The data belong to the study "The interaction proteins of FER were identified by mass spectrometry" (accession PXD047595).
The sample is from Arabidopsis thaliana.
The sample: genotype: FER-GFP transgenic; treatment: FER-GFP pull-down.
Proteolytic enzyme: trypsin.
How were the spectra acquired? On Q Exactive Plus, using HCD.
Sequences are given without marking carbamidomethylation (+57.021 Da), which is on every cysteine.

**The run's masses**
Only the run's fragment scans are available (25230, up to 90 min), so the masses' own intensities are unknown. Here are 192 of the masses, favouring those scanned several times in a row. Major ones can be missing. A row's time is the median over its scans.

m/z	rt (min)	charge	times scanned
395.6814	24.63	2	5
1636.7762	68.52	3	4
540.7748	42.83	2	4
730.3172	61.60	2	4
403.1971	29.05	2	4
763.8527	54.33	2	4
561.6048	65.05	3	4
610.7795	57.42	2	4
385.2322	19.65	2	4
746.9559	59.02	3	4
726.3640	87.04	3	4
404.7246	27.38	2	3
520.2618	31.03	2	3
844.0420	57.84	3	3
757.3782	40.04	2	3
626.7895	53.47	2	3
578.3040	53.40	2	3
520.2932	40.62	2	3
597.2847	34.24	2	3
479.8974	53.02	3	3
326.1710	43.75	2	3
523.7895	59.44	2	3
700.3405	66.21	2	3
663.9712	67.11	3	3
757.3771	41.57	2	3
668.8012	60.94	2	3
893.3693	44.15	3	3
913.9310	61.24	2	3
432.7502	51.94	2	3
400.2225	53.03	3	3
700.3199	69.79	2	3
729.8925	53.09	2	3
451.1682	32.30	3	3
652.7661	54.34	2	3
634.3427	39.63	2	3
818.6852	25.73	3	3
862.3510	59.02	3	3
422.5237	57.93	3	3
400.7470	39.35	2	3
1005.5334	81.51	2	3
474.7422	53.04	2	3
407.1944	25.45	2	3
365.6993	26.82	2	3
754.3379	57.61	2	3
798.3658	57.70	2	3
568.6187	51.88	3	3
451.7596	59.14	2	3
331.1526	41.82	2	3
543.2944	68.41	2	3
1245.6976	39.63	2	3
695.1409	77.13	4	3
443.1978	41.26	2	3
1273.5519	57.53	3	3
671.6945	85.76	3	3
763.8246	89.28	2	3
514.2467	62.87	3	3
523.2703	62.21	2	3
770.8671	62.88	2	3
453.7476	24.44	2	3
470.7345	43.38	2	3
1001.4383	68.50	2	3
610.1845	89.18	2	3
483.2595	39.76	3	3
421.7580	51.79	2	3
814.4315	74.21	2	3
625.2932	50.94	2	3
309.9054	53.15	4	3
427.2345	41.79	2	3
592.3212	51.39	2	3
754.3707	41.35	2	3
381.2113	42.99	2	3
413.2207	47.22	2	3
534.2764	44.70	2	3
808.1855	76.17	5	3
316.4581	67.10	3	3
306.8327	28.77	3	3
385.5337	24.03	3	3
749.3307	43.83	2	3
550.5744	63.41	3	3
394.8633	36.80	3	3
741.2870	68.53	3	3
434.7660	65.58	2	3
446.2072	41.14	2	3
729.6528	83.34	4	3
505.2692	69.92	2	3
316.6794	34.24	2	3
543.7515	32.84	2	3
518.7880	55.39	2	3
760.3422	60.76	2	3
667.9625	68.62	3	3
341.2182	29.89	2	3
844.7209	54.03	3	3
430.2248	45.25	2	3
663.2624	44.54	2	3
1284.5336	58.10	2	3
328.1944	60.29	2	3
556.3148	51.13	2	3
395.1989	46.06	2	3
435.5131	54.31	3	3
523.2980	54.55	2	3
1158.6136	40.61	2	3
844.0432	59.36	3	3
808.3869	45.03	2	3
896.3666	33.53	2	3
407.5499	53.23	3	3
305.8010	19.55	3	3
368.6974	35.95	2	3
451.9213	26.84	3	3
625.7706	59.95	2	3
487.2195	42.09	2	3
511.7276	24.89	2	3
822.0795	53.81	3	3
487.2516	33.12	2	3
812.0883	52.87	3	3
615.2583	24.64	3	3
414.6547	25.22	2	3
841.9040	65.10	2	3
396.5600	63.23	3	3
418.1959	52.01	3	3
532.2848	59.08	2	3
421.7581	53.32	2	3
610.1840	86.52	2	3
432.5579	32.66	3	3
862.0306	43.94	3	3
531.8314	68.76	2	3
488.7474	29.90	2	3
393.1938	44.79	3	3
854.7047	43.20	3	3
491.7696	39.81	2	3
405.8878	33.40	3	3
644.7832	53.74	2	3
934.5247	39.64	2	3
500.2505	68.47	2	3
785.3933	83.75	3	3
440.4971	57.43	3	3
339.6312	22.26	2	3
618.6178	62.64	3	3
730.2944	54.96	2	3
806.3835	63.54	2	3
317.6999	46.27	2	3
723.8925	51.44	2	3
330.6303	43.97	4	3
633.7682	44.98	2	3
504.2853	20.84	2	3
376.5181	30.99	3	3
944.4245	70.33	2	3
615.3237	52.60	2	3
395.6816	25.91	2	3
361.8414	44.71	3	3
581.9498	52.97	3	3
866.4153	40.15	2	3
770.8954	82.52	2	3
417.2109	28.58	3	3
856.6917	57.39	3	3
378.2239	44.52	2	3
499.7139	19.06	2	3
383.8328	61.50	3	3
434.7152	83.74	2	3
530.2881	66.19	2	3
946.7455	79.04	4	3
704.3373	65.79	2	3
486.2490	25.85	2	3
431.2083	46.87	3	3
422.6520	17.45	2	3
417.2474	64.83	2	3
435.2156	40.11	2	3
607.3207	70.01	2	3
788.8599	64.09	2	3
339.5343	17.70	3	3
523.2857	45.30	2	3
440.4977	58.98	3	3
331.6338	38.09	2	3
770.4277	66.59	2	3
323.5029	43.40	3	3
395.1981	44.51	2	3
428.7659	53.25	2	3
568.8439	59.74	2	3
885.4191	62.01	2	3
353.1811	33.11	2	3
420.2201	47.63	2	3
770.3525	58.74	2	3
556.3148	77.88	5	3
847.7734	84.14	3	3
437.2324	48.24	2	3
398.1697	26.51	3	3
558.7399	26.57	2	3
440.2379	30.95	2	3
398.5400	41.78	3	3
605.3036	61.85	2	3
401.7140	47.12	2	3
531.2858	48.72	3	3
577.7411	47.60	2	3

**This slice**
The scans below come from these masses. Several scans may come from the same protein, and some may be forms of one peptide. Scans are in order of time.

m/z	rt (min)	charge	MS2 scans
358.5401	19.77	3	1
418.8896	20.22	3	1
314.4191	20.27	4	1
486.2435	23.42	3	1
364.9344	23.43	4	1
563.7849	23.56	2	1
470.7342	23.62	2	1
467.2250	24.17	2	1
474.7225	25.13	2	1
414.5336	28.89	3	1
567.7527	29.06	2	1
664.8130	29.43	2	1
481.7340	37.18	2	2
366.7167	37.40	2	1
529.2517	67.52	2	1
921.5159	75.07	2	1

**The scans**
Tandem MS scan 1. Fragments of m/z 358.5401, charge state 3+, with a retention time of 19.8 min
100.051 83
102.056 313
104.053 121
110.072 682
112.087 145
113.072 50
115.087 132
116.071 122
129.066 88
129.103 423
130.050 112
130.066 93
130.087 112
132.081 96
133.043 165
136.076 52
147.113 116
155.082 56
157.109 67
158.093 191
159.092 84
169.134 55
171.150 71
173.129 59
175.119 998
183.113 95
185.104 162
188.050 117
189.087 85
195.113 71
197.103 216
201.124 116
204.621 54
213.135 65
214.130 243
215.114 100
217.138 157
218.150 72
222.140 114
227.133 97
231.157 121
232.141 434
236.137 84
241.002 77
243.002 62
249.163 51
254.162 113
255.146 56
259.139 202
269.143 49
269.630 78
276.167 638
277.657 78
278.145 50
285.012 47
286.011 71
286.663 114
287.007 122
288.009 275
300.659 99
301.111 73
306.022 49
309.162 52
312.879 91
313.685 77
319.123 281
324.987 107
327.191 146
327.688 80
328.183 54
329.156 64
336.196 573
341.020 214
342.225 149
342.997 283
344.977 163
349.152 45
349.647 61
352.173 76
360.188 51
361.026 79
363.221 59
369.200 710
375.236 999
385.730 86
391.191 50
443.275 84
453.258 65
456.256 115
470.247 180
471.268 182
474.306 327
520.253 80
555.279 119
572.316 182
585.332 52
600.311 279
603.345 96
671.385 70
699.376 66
Best candidate: GRKEEVVTR (prob. 99%)
Source protein: Large ribosomal subunit protein eL31z (RPL31A, Q9SLL7) (or a close relative)
Assigned peaks:
m/z 175.12: y1
m/z 276.17: y2
m/z 375.24: y3
m/z 474.31: y4
m/z 603.35: y5
m/z 214.13: b2
m/z 342.23: b3
m/z 471.27: b4
m/z 236.14: b4²⁺
m/z 600.31: b5
m/z 300.66: b5²⁺
m/z 699.38: b6
m/z 157.11: y1-H2O
m/z 158.09: y1-NH3
m/z 259.14: y2-NH3
m/z 585.33: y5-H2O
m/z 197.10: b2-NH3
m/z 453.26: b4-H2O
m/z 227.13: b4-H2O²⁺
m/z 443.28: a4
m/z 572.32: a5
m/z 671.39: a6
m/z 102.06: immonium E
m/z 112.09: immonium R-NH3

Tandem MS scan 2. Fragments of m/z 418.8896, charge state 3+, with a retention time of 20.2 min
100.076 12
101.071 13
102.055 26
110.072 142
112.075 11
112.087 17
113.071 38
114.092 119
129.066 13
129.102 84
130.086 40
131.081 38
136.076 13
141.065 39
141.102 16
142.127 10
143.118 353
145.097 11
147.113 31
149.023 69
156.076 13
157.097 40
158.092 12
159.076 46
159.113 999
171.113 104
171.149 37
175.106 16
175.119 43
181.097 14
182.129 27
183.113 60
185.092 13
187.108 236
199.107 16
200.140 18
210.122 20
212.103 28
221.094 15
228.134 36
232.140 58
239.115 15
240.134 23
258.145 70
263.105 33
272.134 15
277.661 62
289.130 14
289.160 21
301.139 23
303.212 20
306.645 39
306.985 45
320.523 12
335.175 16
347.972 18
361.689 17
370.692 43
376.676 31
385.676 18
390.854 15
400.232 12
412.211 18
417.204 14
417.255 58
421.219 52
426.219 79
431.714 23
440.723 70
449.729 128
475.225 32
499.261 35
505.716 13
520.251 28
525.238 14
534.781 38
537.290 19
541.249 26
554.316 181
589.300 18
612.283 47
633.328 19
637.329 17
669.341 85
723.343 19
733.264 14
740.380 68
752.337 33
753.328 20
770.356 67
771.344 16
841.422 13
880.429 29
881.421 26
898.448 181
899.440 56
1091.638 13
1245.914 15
Best candidate: SVAVGTADHNRK (prob. 99%)
Source protein: Beta-glucosidase 23 (BGLU23, Q9SR37)
Assigned peaks:
m/z 147.11: y1
m/z 303.21: y2
m/z 417.26: y3
m/z 554.32: y4
m/z 277.66: y4²⁺
m/z 669.34: y5
m/z 335.18: y5²⁺
m/z 740.38: y6
m/z 370.69: y6²⁺
m/z 841.42: y7
m/z 421.22: y7²⁺
m/z 898.45: y8
m/z 449.73: y8²⁺
m/z 499.26: y9²⁺
m/z 534.78: y10²⁺
m/z 187.11: b2
m/z 258.15: b3
m/z 129.10: y1-H2O
m/z 130.09: y1-NH3
m/z 400.23: y3-NH3
m/z 537.29: y4-NH3
m/z 361.69: y6-H2O²⁺
m/z 412.21: y7-H2O²⁺
m/z 880.43: y8-H2O
m/z 881.42: y8-NH3
m/z 440.72: y8-H2O²⁺
m/z 240.13: b3-H2O
m/z 159.11: a2
m/z 131.08: internal GT-CO
m/z 141.07: internal GT-H2O
m/z 143.12: internal VA-CO
m/z 157.10: internal VG
m/z 159.08: internal GT
m/z 171.11: internal VA
m/z 228.13: internal AVG
m/z 110.07: immonium H
m/z 112.09: immonium R-NH3

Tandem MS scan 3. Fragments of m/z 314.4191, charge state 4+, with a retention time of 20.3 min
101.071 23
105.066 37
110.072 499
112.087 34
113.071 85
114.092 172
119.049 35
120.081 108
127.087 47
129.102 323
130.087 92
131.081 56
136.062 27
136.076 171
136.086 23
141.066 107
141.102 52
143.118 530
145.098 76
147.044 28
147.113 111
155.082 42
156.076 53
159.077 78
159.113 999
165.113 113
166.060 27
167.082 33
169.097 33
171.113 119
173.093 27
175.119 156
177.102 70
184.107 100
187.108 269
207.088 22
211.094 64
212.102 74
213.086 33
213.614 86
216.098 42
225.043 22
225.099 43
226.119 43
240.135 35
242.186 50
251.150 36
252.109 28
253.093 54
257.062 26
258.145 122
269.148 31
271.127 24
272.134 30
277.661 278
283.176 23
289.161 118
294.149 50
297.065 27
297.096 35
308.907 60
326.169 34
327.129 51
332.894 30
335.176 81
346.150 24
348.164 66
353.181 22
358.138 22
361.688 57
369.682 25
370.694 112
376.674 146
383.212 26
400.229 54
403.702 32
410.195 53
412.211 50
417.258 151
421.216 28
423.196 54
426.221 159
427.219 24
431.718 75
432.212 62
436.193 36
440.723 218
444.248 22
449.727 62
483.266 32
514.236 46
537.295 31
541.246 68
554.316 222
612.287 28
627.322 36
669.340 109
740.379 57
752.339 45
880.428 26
The same neutral mass as scan 2, at another charge and at about the same time. Shared peaks include that scan's y4, y4²⁺, y5, y5²⁺, y6, y6²⁺, y7²⁺ and y8²⁺.
Best candidate: SVAVGTADHNRK (prob. 99%)
Source protein: Beta-glucosidase 23 (BGLU23, Q9SR37)
Assigned peaks:
m/z 147.11: y1
m/z 417.26: y3
m/z 554.32: y4
m/z 277.66: y4²⁺
m/z 669.34: y5
m/z 335.18: y5²⁺
m/z 740.38: y6
m/z 370.69: y6²⁺
m/z 421.22: y7²⁺
m/z 449.73: y8²⁺
m/z 187.11: b2
m/z 258.15: b3
m/z 129.10: y1-H2O
m/z 130.09: y1-NH3
m/z 400.23: y3-NH3
m/z 537.30: y4-NH3
m/z 269.15: y4-NH3²⁺
m/z 326.17: y5-H2O²⁺
m/z 361.69: y6-H2O²⁺
m/z 412.21: y7-H2O²⁺
m/z 440.72: y8-H2O²⁺
m/z 169.10: b2-H2O
m/z 240.14: b3-H2O
m/z 159.11: a2
m/z 131.08: internal GT-CO
m/z 141.07: internal GT-H2O
m/z 143.12: internal VA-CO
m/z 145.10: internal TA-CO
m/z 155.08: internal TA-H2O
m/z 159.08: internal GT
m/z 171.11: internal VA
m/z 173.09: internal TA
m/z 225.10: internal DH-CO
m/z 252.11: internal HN
m/z 253.09: internal DH
m/z 110.07: immonium H
m/z 112.09: immonium R-NH3

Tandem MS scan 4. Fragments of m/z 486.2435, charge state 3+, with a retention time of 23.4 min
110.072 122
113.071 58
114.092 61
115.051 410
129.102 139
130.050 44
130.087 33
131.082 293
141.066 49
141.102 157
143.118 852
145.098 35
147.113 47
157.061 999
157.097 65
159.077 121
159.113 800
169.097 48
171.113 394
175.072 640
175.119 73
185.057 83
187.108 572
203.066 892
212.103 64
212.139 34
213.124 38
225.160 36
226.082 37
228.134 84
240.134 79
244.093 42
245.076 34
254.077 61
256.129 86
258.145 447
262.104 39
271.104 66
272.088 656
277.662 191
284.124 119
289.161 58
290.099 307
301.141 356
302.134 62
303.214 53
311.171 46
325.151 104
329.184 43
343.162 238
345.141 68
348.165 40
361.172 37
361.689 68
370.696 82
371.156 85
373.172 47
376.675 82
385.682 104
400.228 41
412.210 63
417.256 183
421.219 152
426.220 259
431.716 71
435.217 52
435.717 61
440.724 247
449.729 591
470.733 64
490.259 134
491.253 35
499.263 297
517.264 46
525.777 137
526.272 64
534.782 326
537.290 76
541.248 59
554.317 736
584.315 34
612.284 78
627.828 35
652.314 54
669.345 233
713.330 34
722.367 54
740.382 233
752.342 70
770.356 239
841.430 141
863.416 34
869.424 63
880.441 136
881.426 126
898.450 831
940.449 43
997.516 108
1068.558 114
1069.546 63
Compared with scan 3, the neutral mass is about 202.06 Da heavier. Shared peaks include that scan's y3, y4, y4²⁺, y5, y6, y6²⁺, y7²⁺ and y8²⁺.
Best candidate: SDSVAVGTADHNRK (prob. 99%)
Source protein: Beta-glucosidase 23 (BGLU23, Q9SR37)
Assigned peaks:
m/z 147.11: y1
m/z 303.21: y2
m/z 417.26: y3
m/z 554.32: y4
m/z 277.66: y4²⁺
m/z 669.35: y5
m/z 740.38: y6
m/z 370.70: y6²⁺
m/z 841.43: y7
m/z 421.22: y7²⁺
m/z 898.45: y8
m/z 449.73: y8²⁺
m/z 997.52: y9
m/z 499.26: y9²⁺
m/z 1068.56: y10
m/z 534.78: y10²⁺
m/z 584.32: y11²⁺
m/z 627.83: y12²⁺
m/z 203.07: b2
m/z 290.10: b3
m/z 129.10: y1-H2O
m/z 130.09: y1-NH3
m/z 400.23: y3-NH3
m/z 537.29: y4-NH3
m/z 652.31: y5-NH3
m/z 722.37: y6-H2O
m/z 361.69: y6-H2O²⁺
m/z 412.21: y7-H2O²⁺
m/z 880.44: y8-H2O
m/z 881.43: y8-NH3
m/z 440.72: y8-H2O²⁺
m/z 490.26: y9-H2O²⁺
m/z 525.78: y10-H2O²⁺
m/z 526.27: y10-NH3²⁺
m/z 185.06: b2-H2O
m/z 272.09: b3-H2O
m/z 371.16: b4-H2O
m/z 175.07: a2
m/z 262.10: a3
m/z 131.08: internal GT-CO
m/z 141.07: internal GT-H2O
m/z 143.12: internal VA-CO
m/z 157.10: internal VG
m/z 159.08: internal GT
m/z 159.11: internal SV-CO
m/z 169.10: internal SV-H2O
m/z 171.11: internal VA
m/z 187.11: internal SV
m/z 228.13: internal AVG
m/z 240.13: internal SVA-H2O
m/z 258.15: internal SVA
m/z 284.12: internal DSV-H2O
m/z 302.13: internal DSV
m/z 329.18: internal AVGT
m/z 345.14: internal GTAD
m/z 373.17: internal DSVA
m/z 110.07: immonium H

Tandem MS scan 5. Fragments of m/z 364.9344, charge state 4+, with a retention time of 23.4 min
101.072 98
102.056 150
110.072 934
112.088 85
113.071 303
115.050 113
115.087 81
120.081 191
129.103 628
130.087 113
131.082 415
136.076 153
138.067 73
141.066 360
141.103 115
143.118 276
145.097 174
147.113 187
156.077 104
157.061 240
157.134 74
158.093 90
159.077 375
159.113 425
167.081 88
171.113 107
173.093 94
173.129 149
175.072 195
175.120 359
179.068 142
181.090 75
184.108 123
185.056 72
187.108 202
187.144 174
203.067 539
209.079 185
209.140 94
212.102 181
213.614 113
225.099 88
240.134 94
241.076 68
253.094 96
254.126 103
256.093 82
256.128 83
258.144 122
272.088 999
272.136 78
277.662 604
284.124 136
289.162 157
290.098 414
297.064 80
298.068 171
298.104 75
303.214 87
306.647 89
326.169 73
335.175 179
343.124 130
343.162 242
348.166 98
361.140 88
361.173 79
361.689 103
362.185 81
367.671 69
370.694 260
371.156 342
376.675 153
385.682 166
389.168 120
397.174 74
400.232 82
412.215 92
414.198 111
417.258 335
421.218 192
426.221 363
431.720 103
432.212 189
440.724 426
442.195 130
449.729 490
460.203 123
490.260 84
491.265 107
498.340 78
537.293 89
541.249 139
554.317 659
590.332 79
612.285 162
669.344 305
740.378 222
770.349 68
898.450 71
Same neutral mass as scan 4, in a different charge state and at about the same time. Shared peaks include scan 4's y4, y4²⁺, y5, y6, y6²⁺, y7²⁺, y8 and y8²⁺.
Best candidate: SDSVAVGTADHNRK (prob. 99%)
Source protein: Beta-glucosidase 23 (BGLU23, Q9SR37)
Assigned peaks:
m/z 147.11: y1
m/z 303.21: y2
m/z 417.26: y3
m/z 554.32: y4
m/z 277.66: y4²⁺
m/z 669.34: y5
m/z 335.18: y5²⁺
m/z 740.38: y6
m/z 370.69: y6²⁺
m/z 421.22: y7²⁺
m/z 898.45: y8
m/z 449.73: y8²⁺
m/z 203.07: b2
m/z 290.10: b3
m/z 389.17: b4
m/z 460.20: b5
m/z 129.10: y1-H2O
m/z 130.09: y1-NH3
m/z 400.23: y3-NH3
m/z 537.29: y4-NH3
m/z 326.17: y5-H2O²⁺
m/z 361.69: y6-H2O²⁺
m/z 362.19: y6-NH3²⁺
m/z 412.22: y7-H2O²⁺
m/z 440.72: y8-H2O²⁺
m/z 490.26: y9-H2O²⁺
m/z 185.06: b2-H2O
m/z 272.09: b3-H2O
m/z 371.16: b4-H2O
m/z 442.20: b5-H2O
m/z 175.07: a2
m/z 361.17: a4
m/z 432.21: a5
m/z 131.08: internal GT-CO
m/z 141.07: internal GT-H2O
m/z 143.12: internal VA-CO
m/z 145.10: internal TA-CO
m/z 159.08: internal GT
m/z 159.11: internal SV-CO
m/z 171.11: internal VA
m/z 173.09: internal TA
m/z 187.11: internal SV
m/z 225.10: internal DH-CO
m/z 240.13: internal SVA-H2O
m/z 253.09: internal DH
m/z 258.14: internal SVA
m/z 110.07: immonium H
m/z 112.09: immonium R-NH3

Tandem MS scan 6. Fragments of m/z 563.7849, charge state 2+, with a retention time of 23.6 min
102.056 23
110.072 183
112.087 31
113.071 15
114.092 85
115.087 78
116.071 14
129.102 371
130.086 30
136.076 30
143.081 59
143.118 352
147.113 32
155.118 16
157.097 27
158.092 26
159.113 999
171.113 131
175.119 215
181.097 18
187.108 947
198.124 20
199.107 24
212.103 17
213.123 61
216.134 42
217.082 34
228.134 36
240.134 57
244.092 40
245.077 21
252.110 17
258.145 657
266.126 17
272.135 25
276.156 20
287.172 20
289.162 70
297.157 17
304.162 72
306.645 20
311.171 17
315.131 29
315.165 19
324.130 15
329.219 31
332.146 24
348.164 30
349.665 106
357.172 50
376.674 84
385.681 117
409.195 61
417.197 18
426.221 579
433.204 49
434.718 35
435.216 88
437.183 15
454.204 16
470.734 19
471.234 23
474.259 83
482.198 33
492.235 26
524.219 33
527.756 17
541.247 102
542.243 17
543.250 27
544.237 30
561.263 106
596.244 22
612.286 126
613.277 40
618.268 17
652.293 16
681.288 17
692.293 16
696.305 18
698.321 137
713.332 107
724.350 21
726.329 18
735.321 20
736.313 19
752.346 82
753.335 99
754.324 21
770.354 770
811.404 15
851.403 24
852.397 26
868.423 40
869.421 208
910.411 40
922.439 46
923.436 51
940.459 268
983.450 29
Against scan 2, the neutral mass is about 128.09 Da lighter. Recurring here: scan 2's b2 and b3. Shifted by that mass: that scan's y2 to 175.12 (y1 here), y3 to 289.16 (y2 here), y4 to 426.22 (y3 here), y5 to 541.25 (y4 here), y6 to 612.29 (y5 here).
Best candidate: SVAVGTADHNR (prob. 99%)
Source protein: Beta-glucosidase 23 (BGLU23, Q9SR37)
Assigned peaks:
m/z 175.12: y1
m/z 289.16: y2
m/z 426.22: y3
m/z 541.25: y4
m/z 612.29: y5
m/z 306.65: y5²⁺
m/z 713.33: y6
m/z 357.17: y6²⁺
m/z 770.35: y7
m/z 385.68: y7²⁺
m/z 869.42: y8
m/z 435.22: y8²⁺
m/z 940.46: y9
m/z 470.73: y9²⁺
m/z 187.11: b2
m/z 258.15: b3
m/z 158.09: y1-NH3
m/z 272.14: y2-NH3
m/z 409.20: y3-NH3
m/z 524.22: y4-NH3
m/z 696.31: y6-NH3
m/z 348.16: y6-H2O²⁺
m/z 752.35: y7-H2O
m/z 753.34: y7-NH3
m/z 376.67: y7-H2O²⁺
m/z 852.40: y8-NH3
m/z 923.44: y9-NH3
m/z 240.13: b3-H2O
m/z 159.11: a2
m/z 129.10: internal VG-CO
m/z 143.12: internal VA-CO
m/z 157.10: internal VG
m/z 171.11: internal VA
m/z 228.13: internal AVG
m/z 252.11: internal HN
m/z 324.13: internal ADH
m/z 110.07: immonium H
m/z 112.09: immonium R-NH3

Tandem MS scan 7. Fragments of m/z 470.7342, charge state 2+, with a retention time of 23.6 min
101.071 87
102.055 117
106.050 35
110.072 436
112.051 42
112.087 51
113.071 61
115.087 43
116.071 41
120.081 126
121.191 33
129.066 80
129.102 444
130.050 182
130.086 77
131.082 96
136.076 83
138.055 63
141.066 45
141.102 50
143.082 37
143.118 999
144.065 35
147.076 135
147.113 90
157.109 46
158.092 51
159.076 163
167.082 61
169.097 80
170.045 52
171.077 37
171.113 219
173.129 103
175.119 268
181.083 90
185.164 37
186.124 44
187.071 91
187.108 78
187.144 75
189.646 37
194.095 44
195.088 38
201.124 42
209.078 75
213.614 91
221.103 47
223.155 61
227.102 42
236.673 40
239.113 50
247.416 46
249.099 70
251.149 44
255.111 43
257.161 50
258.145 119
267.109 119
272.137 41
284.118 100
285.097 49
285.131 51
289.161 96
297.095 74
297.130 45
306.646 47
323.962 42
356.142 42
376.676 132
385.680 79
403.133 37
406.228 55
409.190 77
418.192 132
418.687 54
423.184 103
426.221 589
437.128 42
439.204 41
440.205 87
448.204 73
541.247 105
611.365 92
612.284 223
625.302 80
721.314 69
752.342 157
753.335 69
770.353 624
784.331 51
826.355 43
Against scan 6, the neutral mass is about 186.10 Da lighter. The peaks in common include scan 6's y1, y2, y3, y4, y5, y5²⁺, y7 and y7²⁺.
Best candidate: AVGTADHNR (prob. 99%)
Source protein: Beta-glucosidase 23 (BGLU23, Q9SR37)
Assigned peaks:
m/z 175.12: y1
m/z 289.16: y2
m/z 426.22: y3
m/z 541.25: y4
m/z 612.28: y5
m/z 306.65: y5²⁺
m/z 770.35: y7
m/z 385.68: y7²⁺
m/z 171.11: b2
m/z 157.11: y1-H2O
m/z 158.09: y1-NH3
m/z 272.14: y2-NH3
m/z 409.19: y3-NH3
m/z 752.34: y7-H2O
m/z 376.68: y7-H2O²⁺
m/z 143.12: a2
m/z 131.08: internal GT-CO
m/z 141.07: internal GT-H2O
m/z 159.08: internal GT
m/z 187.07: internal AD
m/z 258.15: internal VGT
m/z 110.07: immonium H
m/z 112.09: immonium R-NH3

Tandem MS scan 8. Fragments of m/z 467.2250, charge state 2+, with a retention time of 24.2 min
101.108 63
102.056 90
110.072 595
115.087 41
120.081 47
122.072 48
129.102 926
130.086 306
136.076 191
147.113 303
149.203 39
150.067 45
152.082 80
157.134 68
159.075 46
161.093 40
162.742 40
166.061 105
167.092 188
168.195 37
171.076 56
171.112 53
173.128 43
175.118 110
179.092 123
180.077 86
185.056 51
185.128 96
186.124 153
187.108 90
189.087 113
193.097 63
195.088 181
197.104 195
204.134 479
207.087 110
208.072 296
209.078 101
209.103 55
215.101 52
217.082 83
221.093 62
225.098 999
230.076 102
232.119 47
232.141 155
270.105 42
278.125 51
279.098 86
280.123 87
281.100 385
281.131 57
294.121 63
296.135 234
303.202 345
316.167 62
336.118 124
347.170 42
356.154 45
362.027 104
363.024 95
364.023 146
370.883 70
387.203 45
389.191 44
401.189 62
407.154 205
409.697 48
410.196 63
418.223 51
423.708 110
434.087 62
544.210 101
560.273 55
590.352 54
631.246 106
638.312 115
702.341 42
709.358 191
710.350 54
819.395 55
Best candidate: SHAGYDVGK (prob. 99%)
Source protein: Beta-glucosidase 23 (BGLU23, Q9SR37)
Assigned peaks:
m/z 147.11: y1
m/z 204.13: y2
m/z 303.20: y3
m/z 638.31: y6
m/z 423.71: y8²⁺
m/z 225.10: b2
m/z 296.14: b3
m/z 631.25: b6
m/z 129.10: y1-H2O
m/z 130.09: y1-NH3
m/z 186.12: y2-H2O
m/z 187.11: y2-NH3
m/z 207.09: b2-H2O
m/z 278.13: b3-H2O
m/z 197.10: a2
m/z 193.10: internal GY-CO
m/z 209.10: internal HA
m/z 215.10: internal DV
m/z 221.09: internal GY
m/z 279.10: internal YD
m/z 336.12: internal GYD
m/z 407.15: internal AGYD
m/z 101.11: immonium K
m/z 110.07: immonium H
m/z 136.08: immonium Y

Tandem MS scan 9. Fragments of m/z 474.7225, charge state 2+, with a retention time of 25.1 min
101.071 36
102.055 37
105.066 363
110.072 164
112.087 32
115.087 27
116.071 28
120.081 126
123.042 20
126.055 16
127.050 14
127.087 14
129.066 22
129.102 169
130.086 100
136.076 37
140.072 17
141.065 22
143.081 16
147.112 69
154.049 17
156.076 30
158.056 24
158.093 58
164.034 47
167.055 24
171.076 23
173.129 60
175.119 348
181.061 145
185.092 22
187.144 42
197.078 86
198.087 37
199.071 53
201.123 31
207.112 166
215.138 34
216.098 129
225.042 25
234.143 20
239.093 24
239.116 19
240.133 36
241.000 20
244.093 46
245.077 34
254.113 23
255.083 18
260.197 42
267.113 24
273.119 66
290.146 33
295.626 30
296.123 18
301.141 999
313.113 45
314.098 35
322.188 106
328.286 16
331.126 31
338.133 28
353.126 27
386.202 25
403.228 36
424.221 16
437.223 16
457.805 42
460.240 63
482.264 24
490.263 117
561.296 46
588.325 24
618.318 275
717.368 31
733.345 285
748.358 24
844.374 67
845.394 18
Best candidate: SQDGASIDR (prob. 99%)
Source protein: Beta-glucosidase 23 (BGLU23, Q9SR37)
Assigned peaks:
m/z 175.12: y1
m/z 290.15: y2
m/z 403.23: y3
m/z 490.26: y4
m/z 561.30: y5
m/z 618.32: y6
m/z 733.35: y7
m/z 216.10: b2
m/z 331.13: b3
m/z 158.09: y1-NH3
m/z 273.12: y2-NH3
m/z 386.20: y3-NH3
m/z 844.37: y8-NH3
m/z 198.09: b2-H2O
m/z 199.07: b2-NH3
m/z 313.11: b3-H2O
m/z 314.10: b3-NH3
m/z 244.09: internal DGA
m/z 101.07: immonium Q
m/z 112.09: immonium R-NH3

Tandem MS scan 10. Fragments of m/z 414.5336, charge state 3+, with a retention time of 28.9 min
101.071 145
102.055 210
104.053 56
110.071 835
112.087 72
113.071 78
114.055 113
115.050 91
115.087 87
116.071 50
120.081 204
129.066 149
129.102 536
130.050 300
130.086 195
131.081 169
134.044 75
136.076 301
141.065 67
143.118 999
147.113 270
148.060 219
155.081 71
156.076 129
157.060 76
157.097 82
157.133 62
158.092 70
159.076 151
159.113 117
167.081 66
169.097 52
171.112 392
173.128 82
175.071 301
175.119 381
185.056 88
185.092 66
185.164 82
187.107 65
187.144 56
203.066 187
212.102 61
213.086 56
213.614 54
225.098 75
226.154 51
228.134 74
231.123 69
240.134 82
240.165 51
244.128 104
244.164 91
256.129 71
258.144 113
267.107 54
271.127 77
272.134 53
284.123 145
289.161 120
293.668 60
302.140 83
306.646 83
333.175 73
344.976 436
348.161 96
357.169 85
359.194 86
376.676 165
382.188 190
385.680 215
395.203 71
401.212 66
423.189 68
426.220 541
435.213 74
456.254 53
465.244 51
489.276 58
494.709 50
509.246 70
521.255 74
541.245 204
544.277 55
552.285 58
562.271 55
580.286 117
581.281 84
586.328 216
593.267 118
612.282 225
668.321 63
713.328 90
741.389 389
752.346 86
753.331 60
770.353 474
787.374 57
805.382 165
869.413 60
Against scan 6, the neutral mass is about 115.02 Da heavier. Recurring here: that scan's y5, y5²⁺, y6, y6²⁺, y7, y7²⁺, y8 and y8²⁺.
Best candidate: DSVAVGTADHNR (prob. 99%)
Source protein: Beta-glucosidase 23 (BGLU23, Q9SR37)
Assigned peaks:
m/z 175.12: y1
m/z 289.16: y2
m/z 426.22: y3
m/z 213.61: y3²⁺
m/z 541.25: y4
m/z 271.13: y4²⁺
m/z 612.28: y5
m/z 306.65: y5²⁺
m/z 713.33: y6
m/z 357.17: y6²⁺
m/z 770.35: y7
m/z 385.68: y7²⁺
m/z 869.41: y8
m/z 435.21: y8²⁺
m/z 203.07: b2
m/z 158.09: y1-NH3
m/z 272.13: y2-NH3
m/z 348.16: y6-H2O²⁺
m/z 752.35: y7-H2O
m/z 753.33: y7-NH3
m/z 376.68: y7-H2O²⁺
m/z 185.06: b2-H2O
m/z 284.12: b3-H2O
m/z 175.07: a2
m/z 228.13: internal AVG
m/z 240.13: internal SVA-H2O
m/z 258.14: internal SVA
m/z 110.07: immonium H
m/z 112.09: immonium R-NH3

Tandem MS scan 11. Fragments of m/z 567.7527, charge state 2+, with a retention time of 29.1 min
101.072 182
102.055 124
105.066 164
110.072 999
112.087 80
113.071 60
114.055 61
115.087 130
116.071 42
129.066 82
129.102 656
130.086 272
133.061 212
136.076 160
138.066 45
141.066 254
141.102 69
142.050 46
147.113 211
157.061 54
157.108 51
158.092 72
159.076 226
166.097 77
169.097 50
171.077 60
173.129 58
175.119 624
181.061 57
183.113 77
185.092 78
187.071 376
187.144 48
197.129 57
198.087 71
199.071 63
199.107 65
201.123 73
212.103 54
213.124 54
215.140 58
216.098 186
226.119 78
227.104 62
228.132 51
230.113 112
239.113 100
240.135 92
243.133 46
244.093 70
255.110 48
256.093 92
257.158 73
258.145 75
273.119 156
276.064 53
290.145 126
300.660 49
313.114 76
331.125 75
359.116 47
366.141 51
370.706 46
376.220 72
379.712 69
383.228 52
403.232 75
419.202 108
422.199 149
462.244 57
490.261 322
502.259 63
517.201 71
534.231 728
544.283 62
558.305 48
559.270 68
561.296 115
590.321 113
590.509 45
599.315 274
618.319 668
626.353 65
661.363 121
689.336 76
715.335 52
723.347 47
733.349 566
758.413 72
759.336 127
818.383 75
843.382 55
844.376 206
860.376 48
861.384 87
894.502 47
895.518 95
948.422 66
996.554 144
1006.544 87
Against scan 9, this peptide measures about 186.06 Da heavier. Shared peaks include scan 9's y1, y2, y3, y4, y5, y6 and y7.
Best candidate: ADSQDGASIDR (prob. 99%)
Source protein: Beta-glucosidase 23 (BGLU23, Q9SR37)
Assigned peaks:
m/z 175.12: y1
m/z 290.15: y2
m/z 403.23: y3
m/z 490.26: y4
m/z 561.30: y5
m/z 618.32: y6
m/z 733.35: y7
m/z 948.42: y9
m/z 187.07: b2
m/z 157.11: y1-H2O
m/z 158.09: y1-NH3
m/z 273.12: y2-NH3
m/z 300.66: y6-H2O²⁺
m/z 715.34: y7-H2O
m/z 843.38: y8-H2O
m/z 844.38: y8-NH3
m/z 422.20: y8-H2O²⁺
m/z 256.09: b3-H2O
m/z 159.08: a2
m/z 198.09: internal GAS-H2O
m/z 216.10: internal GAS
m/z 244.09: internal DGA
m/z 313.11: internal DSQ-H2O
m/z 331.13: internal DSQ
m/z 101.07: immonium Q
m/z 112.09: immonium R-NH3

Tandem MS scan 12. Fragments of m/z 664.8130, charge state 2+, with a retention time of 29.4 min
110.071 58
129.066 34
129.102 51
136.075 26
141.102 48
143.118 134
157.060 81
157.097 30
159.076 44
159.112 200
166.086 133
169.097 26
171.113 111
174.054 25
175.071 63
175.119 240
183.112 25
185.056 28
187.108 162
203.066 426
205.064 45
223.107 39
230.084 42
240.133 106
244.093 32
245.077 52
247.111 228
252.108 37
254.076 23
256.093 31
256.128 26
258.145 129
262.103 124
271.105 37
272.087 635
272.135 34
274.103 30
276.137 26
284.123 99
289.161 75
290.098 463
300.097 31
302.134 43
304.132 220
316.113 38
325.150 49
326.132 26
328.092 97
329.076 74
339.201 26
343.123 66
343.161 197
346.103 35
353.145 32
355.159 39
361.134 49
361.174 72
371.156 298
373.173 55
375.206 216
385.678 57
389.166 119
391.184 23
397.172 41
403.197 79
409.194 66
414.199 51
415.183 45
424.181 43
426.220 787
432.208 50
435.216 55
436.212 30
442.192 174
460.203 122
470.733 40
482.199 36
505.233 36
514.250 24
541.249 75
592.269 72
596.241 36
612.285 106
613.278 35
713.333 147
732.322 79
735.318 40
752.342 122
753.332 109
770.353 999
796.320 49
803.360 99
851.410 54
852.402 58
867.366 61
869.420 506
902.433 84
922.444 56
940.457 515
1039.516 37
Against scan 10, the neutral mass is about 87.03 Da heavier. Shared peaks include scan 10's y3, y4, y5, y6, y7, y7²⁺, y8 and y8²⁺. Moved by the same mass: that scan's b2 to 290.10 (b3 here).
Best candidate: SDSVAVGTADHNR (prob. 99%)
Source protein: Beta-glucosidase 23 (BGLU23, Q9SR37)
Assigned peaks:
m/z 175.12: y1
m/z 289.16: y2
m/z 426.22: y3
m/z 541.25: y4
m/z 612.29: y5
m/z 713.33: y6
m/z 770.35: y7
m/z 385.68: y7²⁺
m/z 869.42: y8
m/z 435.22: y8²⁺
m/z 940.46: y9
m/z 470.73: y9²⁺
m/z 203.07: b2
m/z 290.10: b3
m/z 389.17: b4
m/z 460.20: b5
m/z 272.14: y2-NH3
m/z 409.19: y3-NH3
m/z 752.34: y7-H2O
m/z 753.33: y7-NH3
m/z 851.41: y8-H2O
m/z 852.40: y8-NH3
m/z 922.44: y9-H2O
m/z 185.06: b2-H2O
m/z 272.09: b3-H2O
m/z 371.16: b4-H2O
m/z 442.19: b5-H2O
m/z 175.07: a2
m/z 262.10: a3
m/z 361.17: a4
m/z 432.21: a5
m/z 129.10: internal VG-CO
m/z 143.12: internal VA-CO
m/z 157.10: internal VG
m/z 159.08: internal GT
m/z 159.11: internal SV-CO
m/z 169.10: internal SV-H2O
m/z 171.11: internal VA
m/z 187.11: internal SV
m/z 240.13: internal SVA-H2O
m/z 252.11: internal HN
m/z 258.15: internal SVA
m/z 284.12: internal DSV-H2O
m/z 302.13: internal DSV
m/z 373.17: internal DSVA
m/z 110.07: immonium H

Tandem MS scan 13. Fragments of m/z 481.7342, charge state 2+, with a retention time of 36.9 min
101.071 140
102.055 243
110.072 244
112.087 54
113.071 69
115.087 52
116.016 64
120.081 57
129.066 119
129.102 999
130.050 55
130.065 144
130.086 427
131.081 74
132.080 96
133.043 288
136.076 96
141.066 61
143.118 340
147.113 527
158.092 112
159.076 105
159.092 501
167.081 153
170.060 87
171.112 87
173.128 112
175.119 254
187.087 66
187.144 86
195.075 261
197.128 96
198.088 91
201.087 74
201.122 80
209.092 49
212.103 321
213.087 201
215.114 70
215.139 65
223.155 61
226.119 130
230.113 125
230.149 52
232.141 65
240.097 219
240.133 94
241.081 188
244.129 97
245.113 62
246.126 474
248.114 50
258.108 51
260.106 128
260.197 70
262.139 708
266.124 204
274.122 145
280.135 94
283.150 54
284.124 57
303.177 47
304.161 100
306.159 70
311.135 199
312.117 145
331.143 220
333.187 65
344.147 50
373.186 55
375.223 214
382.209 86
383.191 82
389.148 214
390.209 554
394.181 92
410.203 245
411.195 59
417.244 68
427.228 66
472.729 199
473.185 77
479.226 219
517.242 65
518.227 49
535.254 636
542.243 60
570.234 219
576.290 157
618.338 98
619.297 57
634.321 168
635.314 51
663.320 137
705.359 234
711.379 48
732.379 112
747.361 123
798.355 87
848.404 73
Best candidate: QEAVCIDK (prob. 99%)
Source protein: Beta-glucosidase 23 (BGLU23, Q9SR37)
Assigned peaks:
m/z 147.11: y1
m/z 262.14: y2
m/z 375.22: y3
m/z 535.25: y4
m/z 634.32: y5
m/z 705.36: y6
m/z 258.11: b2
m/z 129.10: y1-H2O
m/z 130.09: y1-NH3
m/z 244.13: y2-H2O
m/z 245.11: y2-NH3
m/z 517.24: y4-H2O
m/z 518.23: y4-NH3
m/z 240.10: b2-H2O
m/z 241.08: b2-NH3
m/z 311.14: b3-H2O
m/z 312.12: b3-NH3
m/z 410.20: b4-H2O
m/z 570.23: b5-H2O
m/z 101.07: a1
m/z 230.11: a2
m/z 472.73: precursor-H2O²⁺
m/z 331.14: internal AVC
m/z 389.15: internal CID
m/z 102.06: immonium E
m/z 133.04: immonium C(cam)

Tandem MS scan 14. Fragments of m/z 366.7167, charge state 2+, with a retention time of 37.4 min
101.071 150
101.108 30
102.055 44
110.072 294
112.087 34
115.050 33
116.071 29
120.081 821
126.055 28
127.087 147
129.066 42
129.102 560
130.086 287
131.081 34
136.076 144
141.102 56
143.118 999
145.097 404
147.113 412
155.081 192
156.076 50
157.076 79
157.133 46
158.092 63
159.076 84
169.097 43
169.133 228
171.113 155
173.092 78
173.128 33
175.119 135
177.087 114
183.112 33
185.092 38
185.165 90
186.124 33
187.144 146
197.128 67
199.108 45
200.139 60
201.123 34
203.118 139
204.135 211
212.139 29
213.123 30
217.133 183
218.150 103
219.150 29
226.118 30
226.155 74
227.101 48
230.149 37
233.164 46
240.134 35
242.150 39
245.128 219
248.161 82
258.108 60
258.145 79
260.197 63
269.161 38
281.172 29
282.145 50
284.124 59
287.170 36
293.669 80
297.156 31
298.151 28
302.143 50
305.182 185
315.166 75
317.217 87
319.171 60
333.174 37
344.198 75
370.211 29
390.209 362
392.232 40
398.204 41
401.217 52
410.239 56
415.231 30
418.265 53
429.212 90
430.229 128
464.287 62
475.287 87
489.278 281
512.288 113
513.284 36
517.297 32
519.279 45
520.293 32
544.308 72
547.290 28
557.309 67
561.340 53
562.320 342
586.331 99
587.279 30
Best candidate: GLSGLGTK (prob. 99%)
Source protein: Large ribosomal subunit protein eL31z (RPL31A, Q9SLL7) (or a close relative)
Assigned peaks:
m/z 147.11: y1
m/z 248.16: y2
m/z 305.18: y3
m/z 418.27: y4
m/z 475.29: y5
m/z 562.32: y6
m/z 171.11: b2
m/z 258.15: b3
m/z 315.17: b4
m/z 129.10: y1-H2O
m/z 130.09: y1-NH3
m/z 287.17: y3-H2O
m/z 201.12: y4-NH3²⁺
m/z 544.31: y6-H2O
m/z 240.13: b3-H2O
m/z 297.16: b4-H2O
m/z 410.24: b5-H2O
m/z 143.12: a2
m/z 230.15: a3
m/z 101.11: immonium K

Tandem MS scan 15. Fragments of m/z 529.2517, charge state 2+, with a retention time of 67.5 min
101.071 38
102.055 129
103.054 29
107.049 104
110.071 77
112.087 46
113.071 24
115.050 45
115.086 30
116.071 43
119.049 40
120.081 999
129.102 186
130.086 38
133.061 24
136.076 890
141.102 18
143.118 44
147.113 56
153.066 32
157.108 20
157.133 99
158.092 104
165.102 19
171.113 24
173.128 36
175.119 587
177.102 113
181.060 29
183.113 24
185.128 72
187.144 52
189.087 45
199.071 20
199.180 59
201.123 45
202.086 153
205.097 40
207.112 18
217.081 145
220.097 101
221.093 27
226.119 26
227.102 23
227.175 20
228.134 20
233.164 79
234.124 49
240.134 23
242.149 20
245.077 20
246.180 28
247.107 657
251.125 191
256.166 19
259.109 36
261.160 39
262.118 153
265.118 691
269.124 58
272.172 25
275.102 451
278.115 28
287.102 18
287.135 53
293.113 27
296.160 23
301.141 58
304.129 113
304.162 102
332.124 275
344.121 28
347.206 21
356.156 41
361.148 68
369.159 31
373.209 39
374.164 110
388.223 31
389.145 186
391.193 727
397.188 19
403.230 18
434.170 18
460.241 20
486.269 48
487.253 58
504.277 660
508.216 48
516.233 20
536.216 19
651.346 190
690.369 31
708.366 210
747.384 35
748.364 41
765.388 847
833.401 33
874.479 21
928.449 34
Best candidate: EYGGFLSER (prob. 99%)
Source protein: Beta-glucosidase 23 (BGLU23, Q9SR37) (or a close relative)
Assigned peaks:
m/z 175.12: y1
m/z 304.16: y2
m/z 391.19: y3
m/z 504.28: y4
m/z 651.35: y5
m/z 708.37: y6
m/z 765.39: y7
m/z 928.45: y8
m/z 293.11: b2
m/z 157.11: y1-H2O
m/z 158.09: y1-NH3
m/z 287.14: y2-NH3
m/z 374.16: y3-NH3
m/z 486.27: y4-H2O
m/z 487.25: y4-NH3
m/z 747.38: y7-H2O
m/z 748.36: y7-NH3
m/z 275.10: b2-H2O
m/z 332.12: b3-H2O
m/z 389.15: b4-H2O
m/z 536.22: b5-H2O
m/z 102.06: a1
m/z 265.12: a2
m/z 115.05: internal GG
m/z 173.13: internal LS-CO
m/z 177.10: internal GF-CO
m/z 183.11: internal LS-H2O
m/z 189.09: internal SE-CO
m/z 199.07: internal SE-H2O
m/z 201.12: internal LS
m/z 205.10: internal GF
m/z 217.08: internal SE
m/z 221.09: internal YG
m/z 233.16: internal FL-CO
m/z 261.16: internal FL
m/z 262.12: internal GGF
m/z 278.12: internal YGG
m/z 112.09: immonium R-NH3
m/z 120.08: immonium F
m/z 136.08: immonium Y

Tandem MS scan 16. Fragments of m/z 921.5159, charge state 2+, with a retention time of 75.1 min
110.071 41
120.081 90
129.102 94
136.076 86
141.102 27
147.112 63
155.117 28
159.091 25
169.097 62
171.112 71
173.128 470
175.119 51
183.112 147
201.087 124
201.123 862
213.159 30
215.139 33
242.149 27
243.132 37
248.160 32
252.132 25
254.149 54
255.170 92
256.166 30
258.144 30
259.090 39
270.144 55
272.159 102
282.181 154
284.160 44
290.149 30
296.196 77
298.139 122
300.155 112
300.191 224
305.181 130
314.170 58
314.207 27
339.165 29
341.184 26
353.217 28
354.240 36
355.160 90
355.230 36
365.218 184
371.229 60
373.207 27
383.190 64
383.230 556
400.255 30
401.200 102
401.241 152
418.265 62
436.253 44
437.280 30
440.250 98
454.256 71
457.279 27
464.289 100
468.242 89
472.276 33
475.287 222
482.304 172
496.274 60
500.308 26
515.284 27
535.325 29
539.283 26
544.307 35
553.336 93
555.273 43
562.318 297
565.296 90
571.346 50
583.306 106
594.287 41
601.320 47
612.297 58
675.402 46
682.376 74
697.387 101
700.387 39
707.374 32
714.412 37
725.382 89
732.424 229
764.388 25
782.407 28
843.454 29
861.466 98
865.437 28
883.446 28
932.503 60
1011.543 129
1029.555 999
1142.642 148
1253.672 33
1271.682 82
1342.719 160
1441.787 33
Against scan 14, the neutral mass is about 1109.60 Da heavier. Recurring here: scan 14's y1, y2, y3, y4, y5 and y6.
Best candidate: SLVTVAEIPAEGLSGLGTK (prob. 99%)
Source protein: Large ribosomal subunit protein eL31z (RPL31A, Q9SLL7) (or a close relative)
Assigned peaks:
m/z 147.11: y1
m/z 248.16: y2
m/z 305.18: y3
m/z 418.27: y4
m/z 475.29: y5
m/z 562.32: y6
m/z 675.40: y7
m/z 732.42: y8
m/z 861.47: y9
m/z 932.50: y10
m/z 1029.56: y11
m/z 515.28: y11²⁺
m/z 1142.64: y12
m/z 1271.68: y13
m/z 1342.72: y14
m/z 1441.79: y15
m/z 201.12: b2
m/z 300.19: b3
m/z 401.24: b4
m/z 500.31: b5
m/z 571.35: b6
m/z 700.39: b7
m/z 129.10: y1-H2O
m/z 400.26: y4-H2O
m/z 457.28: y5-H2O
m/z 544.31: y6-H2O
m/z 714.41: y8-H2O
m/z 843.45: y9-H2O
m/z 1011.54: y11-H2O
m/z 1253.67: y13-H2O
m/z 183.11: b2-H2O
m/z 282.18: b3-H2O
m/z 383.23: b4-H2O
m/z 553.34: b6-H2O
m/z 682.38: b7-H2O
m/z 173.13: a2
m/z 141.10: internal PA-CO
m/z 169.10: internal PA
m/z 171.11: internal VA
m/z 201.09: internal AE
m/z 213.16: internal LV
m/z 215.14: internal EI-CO
m/z 243.13: internal EI
m/z 254.15: internal TVA-H2O
m/z 258.14: internal GLS
m/z 272.16: internal TVA
m/z 296.20: internal LVT-H2O
m/z 298.14: internal PAE
m/z 300.16: internal VAE
m/z 314.17: internal AEI
m/z 314.21: internal LVT
m/z 355.16: internal PAEG
m/z 371.23: internal VTVA
m/z 401.20: internal TVAE
m/z 468.24: internal PAEGL
m/z 555.27: internal PAEGLS

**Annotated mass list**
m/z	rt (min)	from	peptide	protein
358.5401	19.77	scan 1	GRKEEVVTR	RPL31A (or a close relative)
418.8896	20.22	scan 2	SVAVGTADHNRK	BGLU23
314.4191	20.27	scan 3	SVAVGTADHNRK	BGLU23
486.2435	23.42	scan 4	SDSVAVGTADHNRK	BGLU23
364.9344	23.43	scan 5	SDSVAVGTADHNRK	BGLU23
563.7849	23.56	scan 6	SVAVGTADHNR	BGLU23
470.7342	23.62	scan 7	AVGTADHNR	BGLU23
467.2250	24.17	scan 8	SHAGYDVGK	BGLU23
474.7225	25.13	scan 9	SQDGASIDR	BGLU23
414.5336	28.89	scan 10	DSVAVGTADHNR	BGLU23
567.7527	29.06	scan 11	ADSQDGASIDR	BGLU23
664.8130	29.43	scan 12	SDSVAVGTADHNR	BGLU23
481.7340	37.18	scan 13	QEAVCIDK	BGLU23
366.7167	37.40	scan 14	GLSGLGTK	RPL31A (or a close relative)
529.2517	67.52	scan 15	EYGGFLSER	BGLU23 (or a close relative)
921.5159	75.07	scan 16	SLVTVAEIPAEGLSGLGTK	RPL31A (or a close relative)

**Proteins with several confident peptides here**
- Scans 1, 14 and 16: 3 peptides of Large ribosomal subunit protein eL31z (RPL31A, Q9SLL7). These scans cover residues 6-14 and 95-113 of its 119 residues. Each could also come from a close relative.
- Scans 2, 3, 4, 5, 6, 7, 8, 9, 10, 11, 12, 13 and 15: 11 peptides of Beta-glucosidase 23 (BGLU23, Q9SR37). These scans cover residues 167-175, 208-216, 283-293, 428-441 and 452-459 of its 524 residues. 1 of the peptides could also come from a close relative.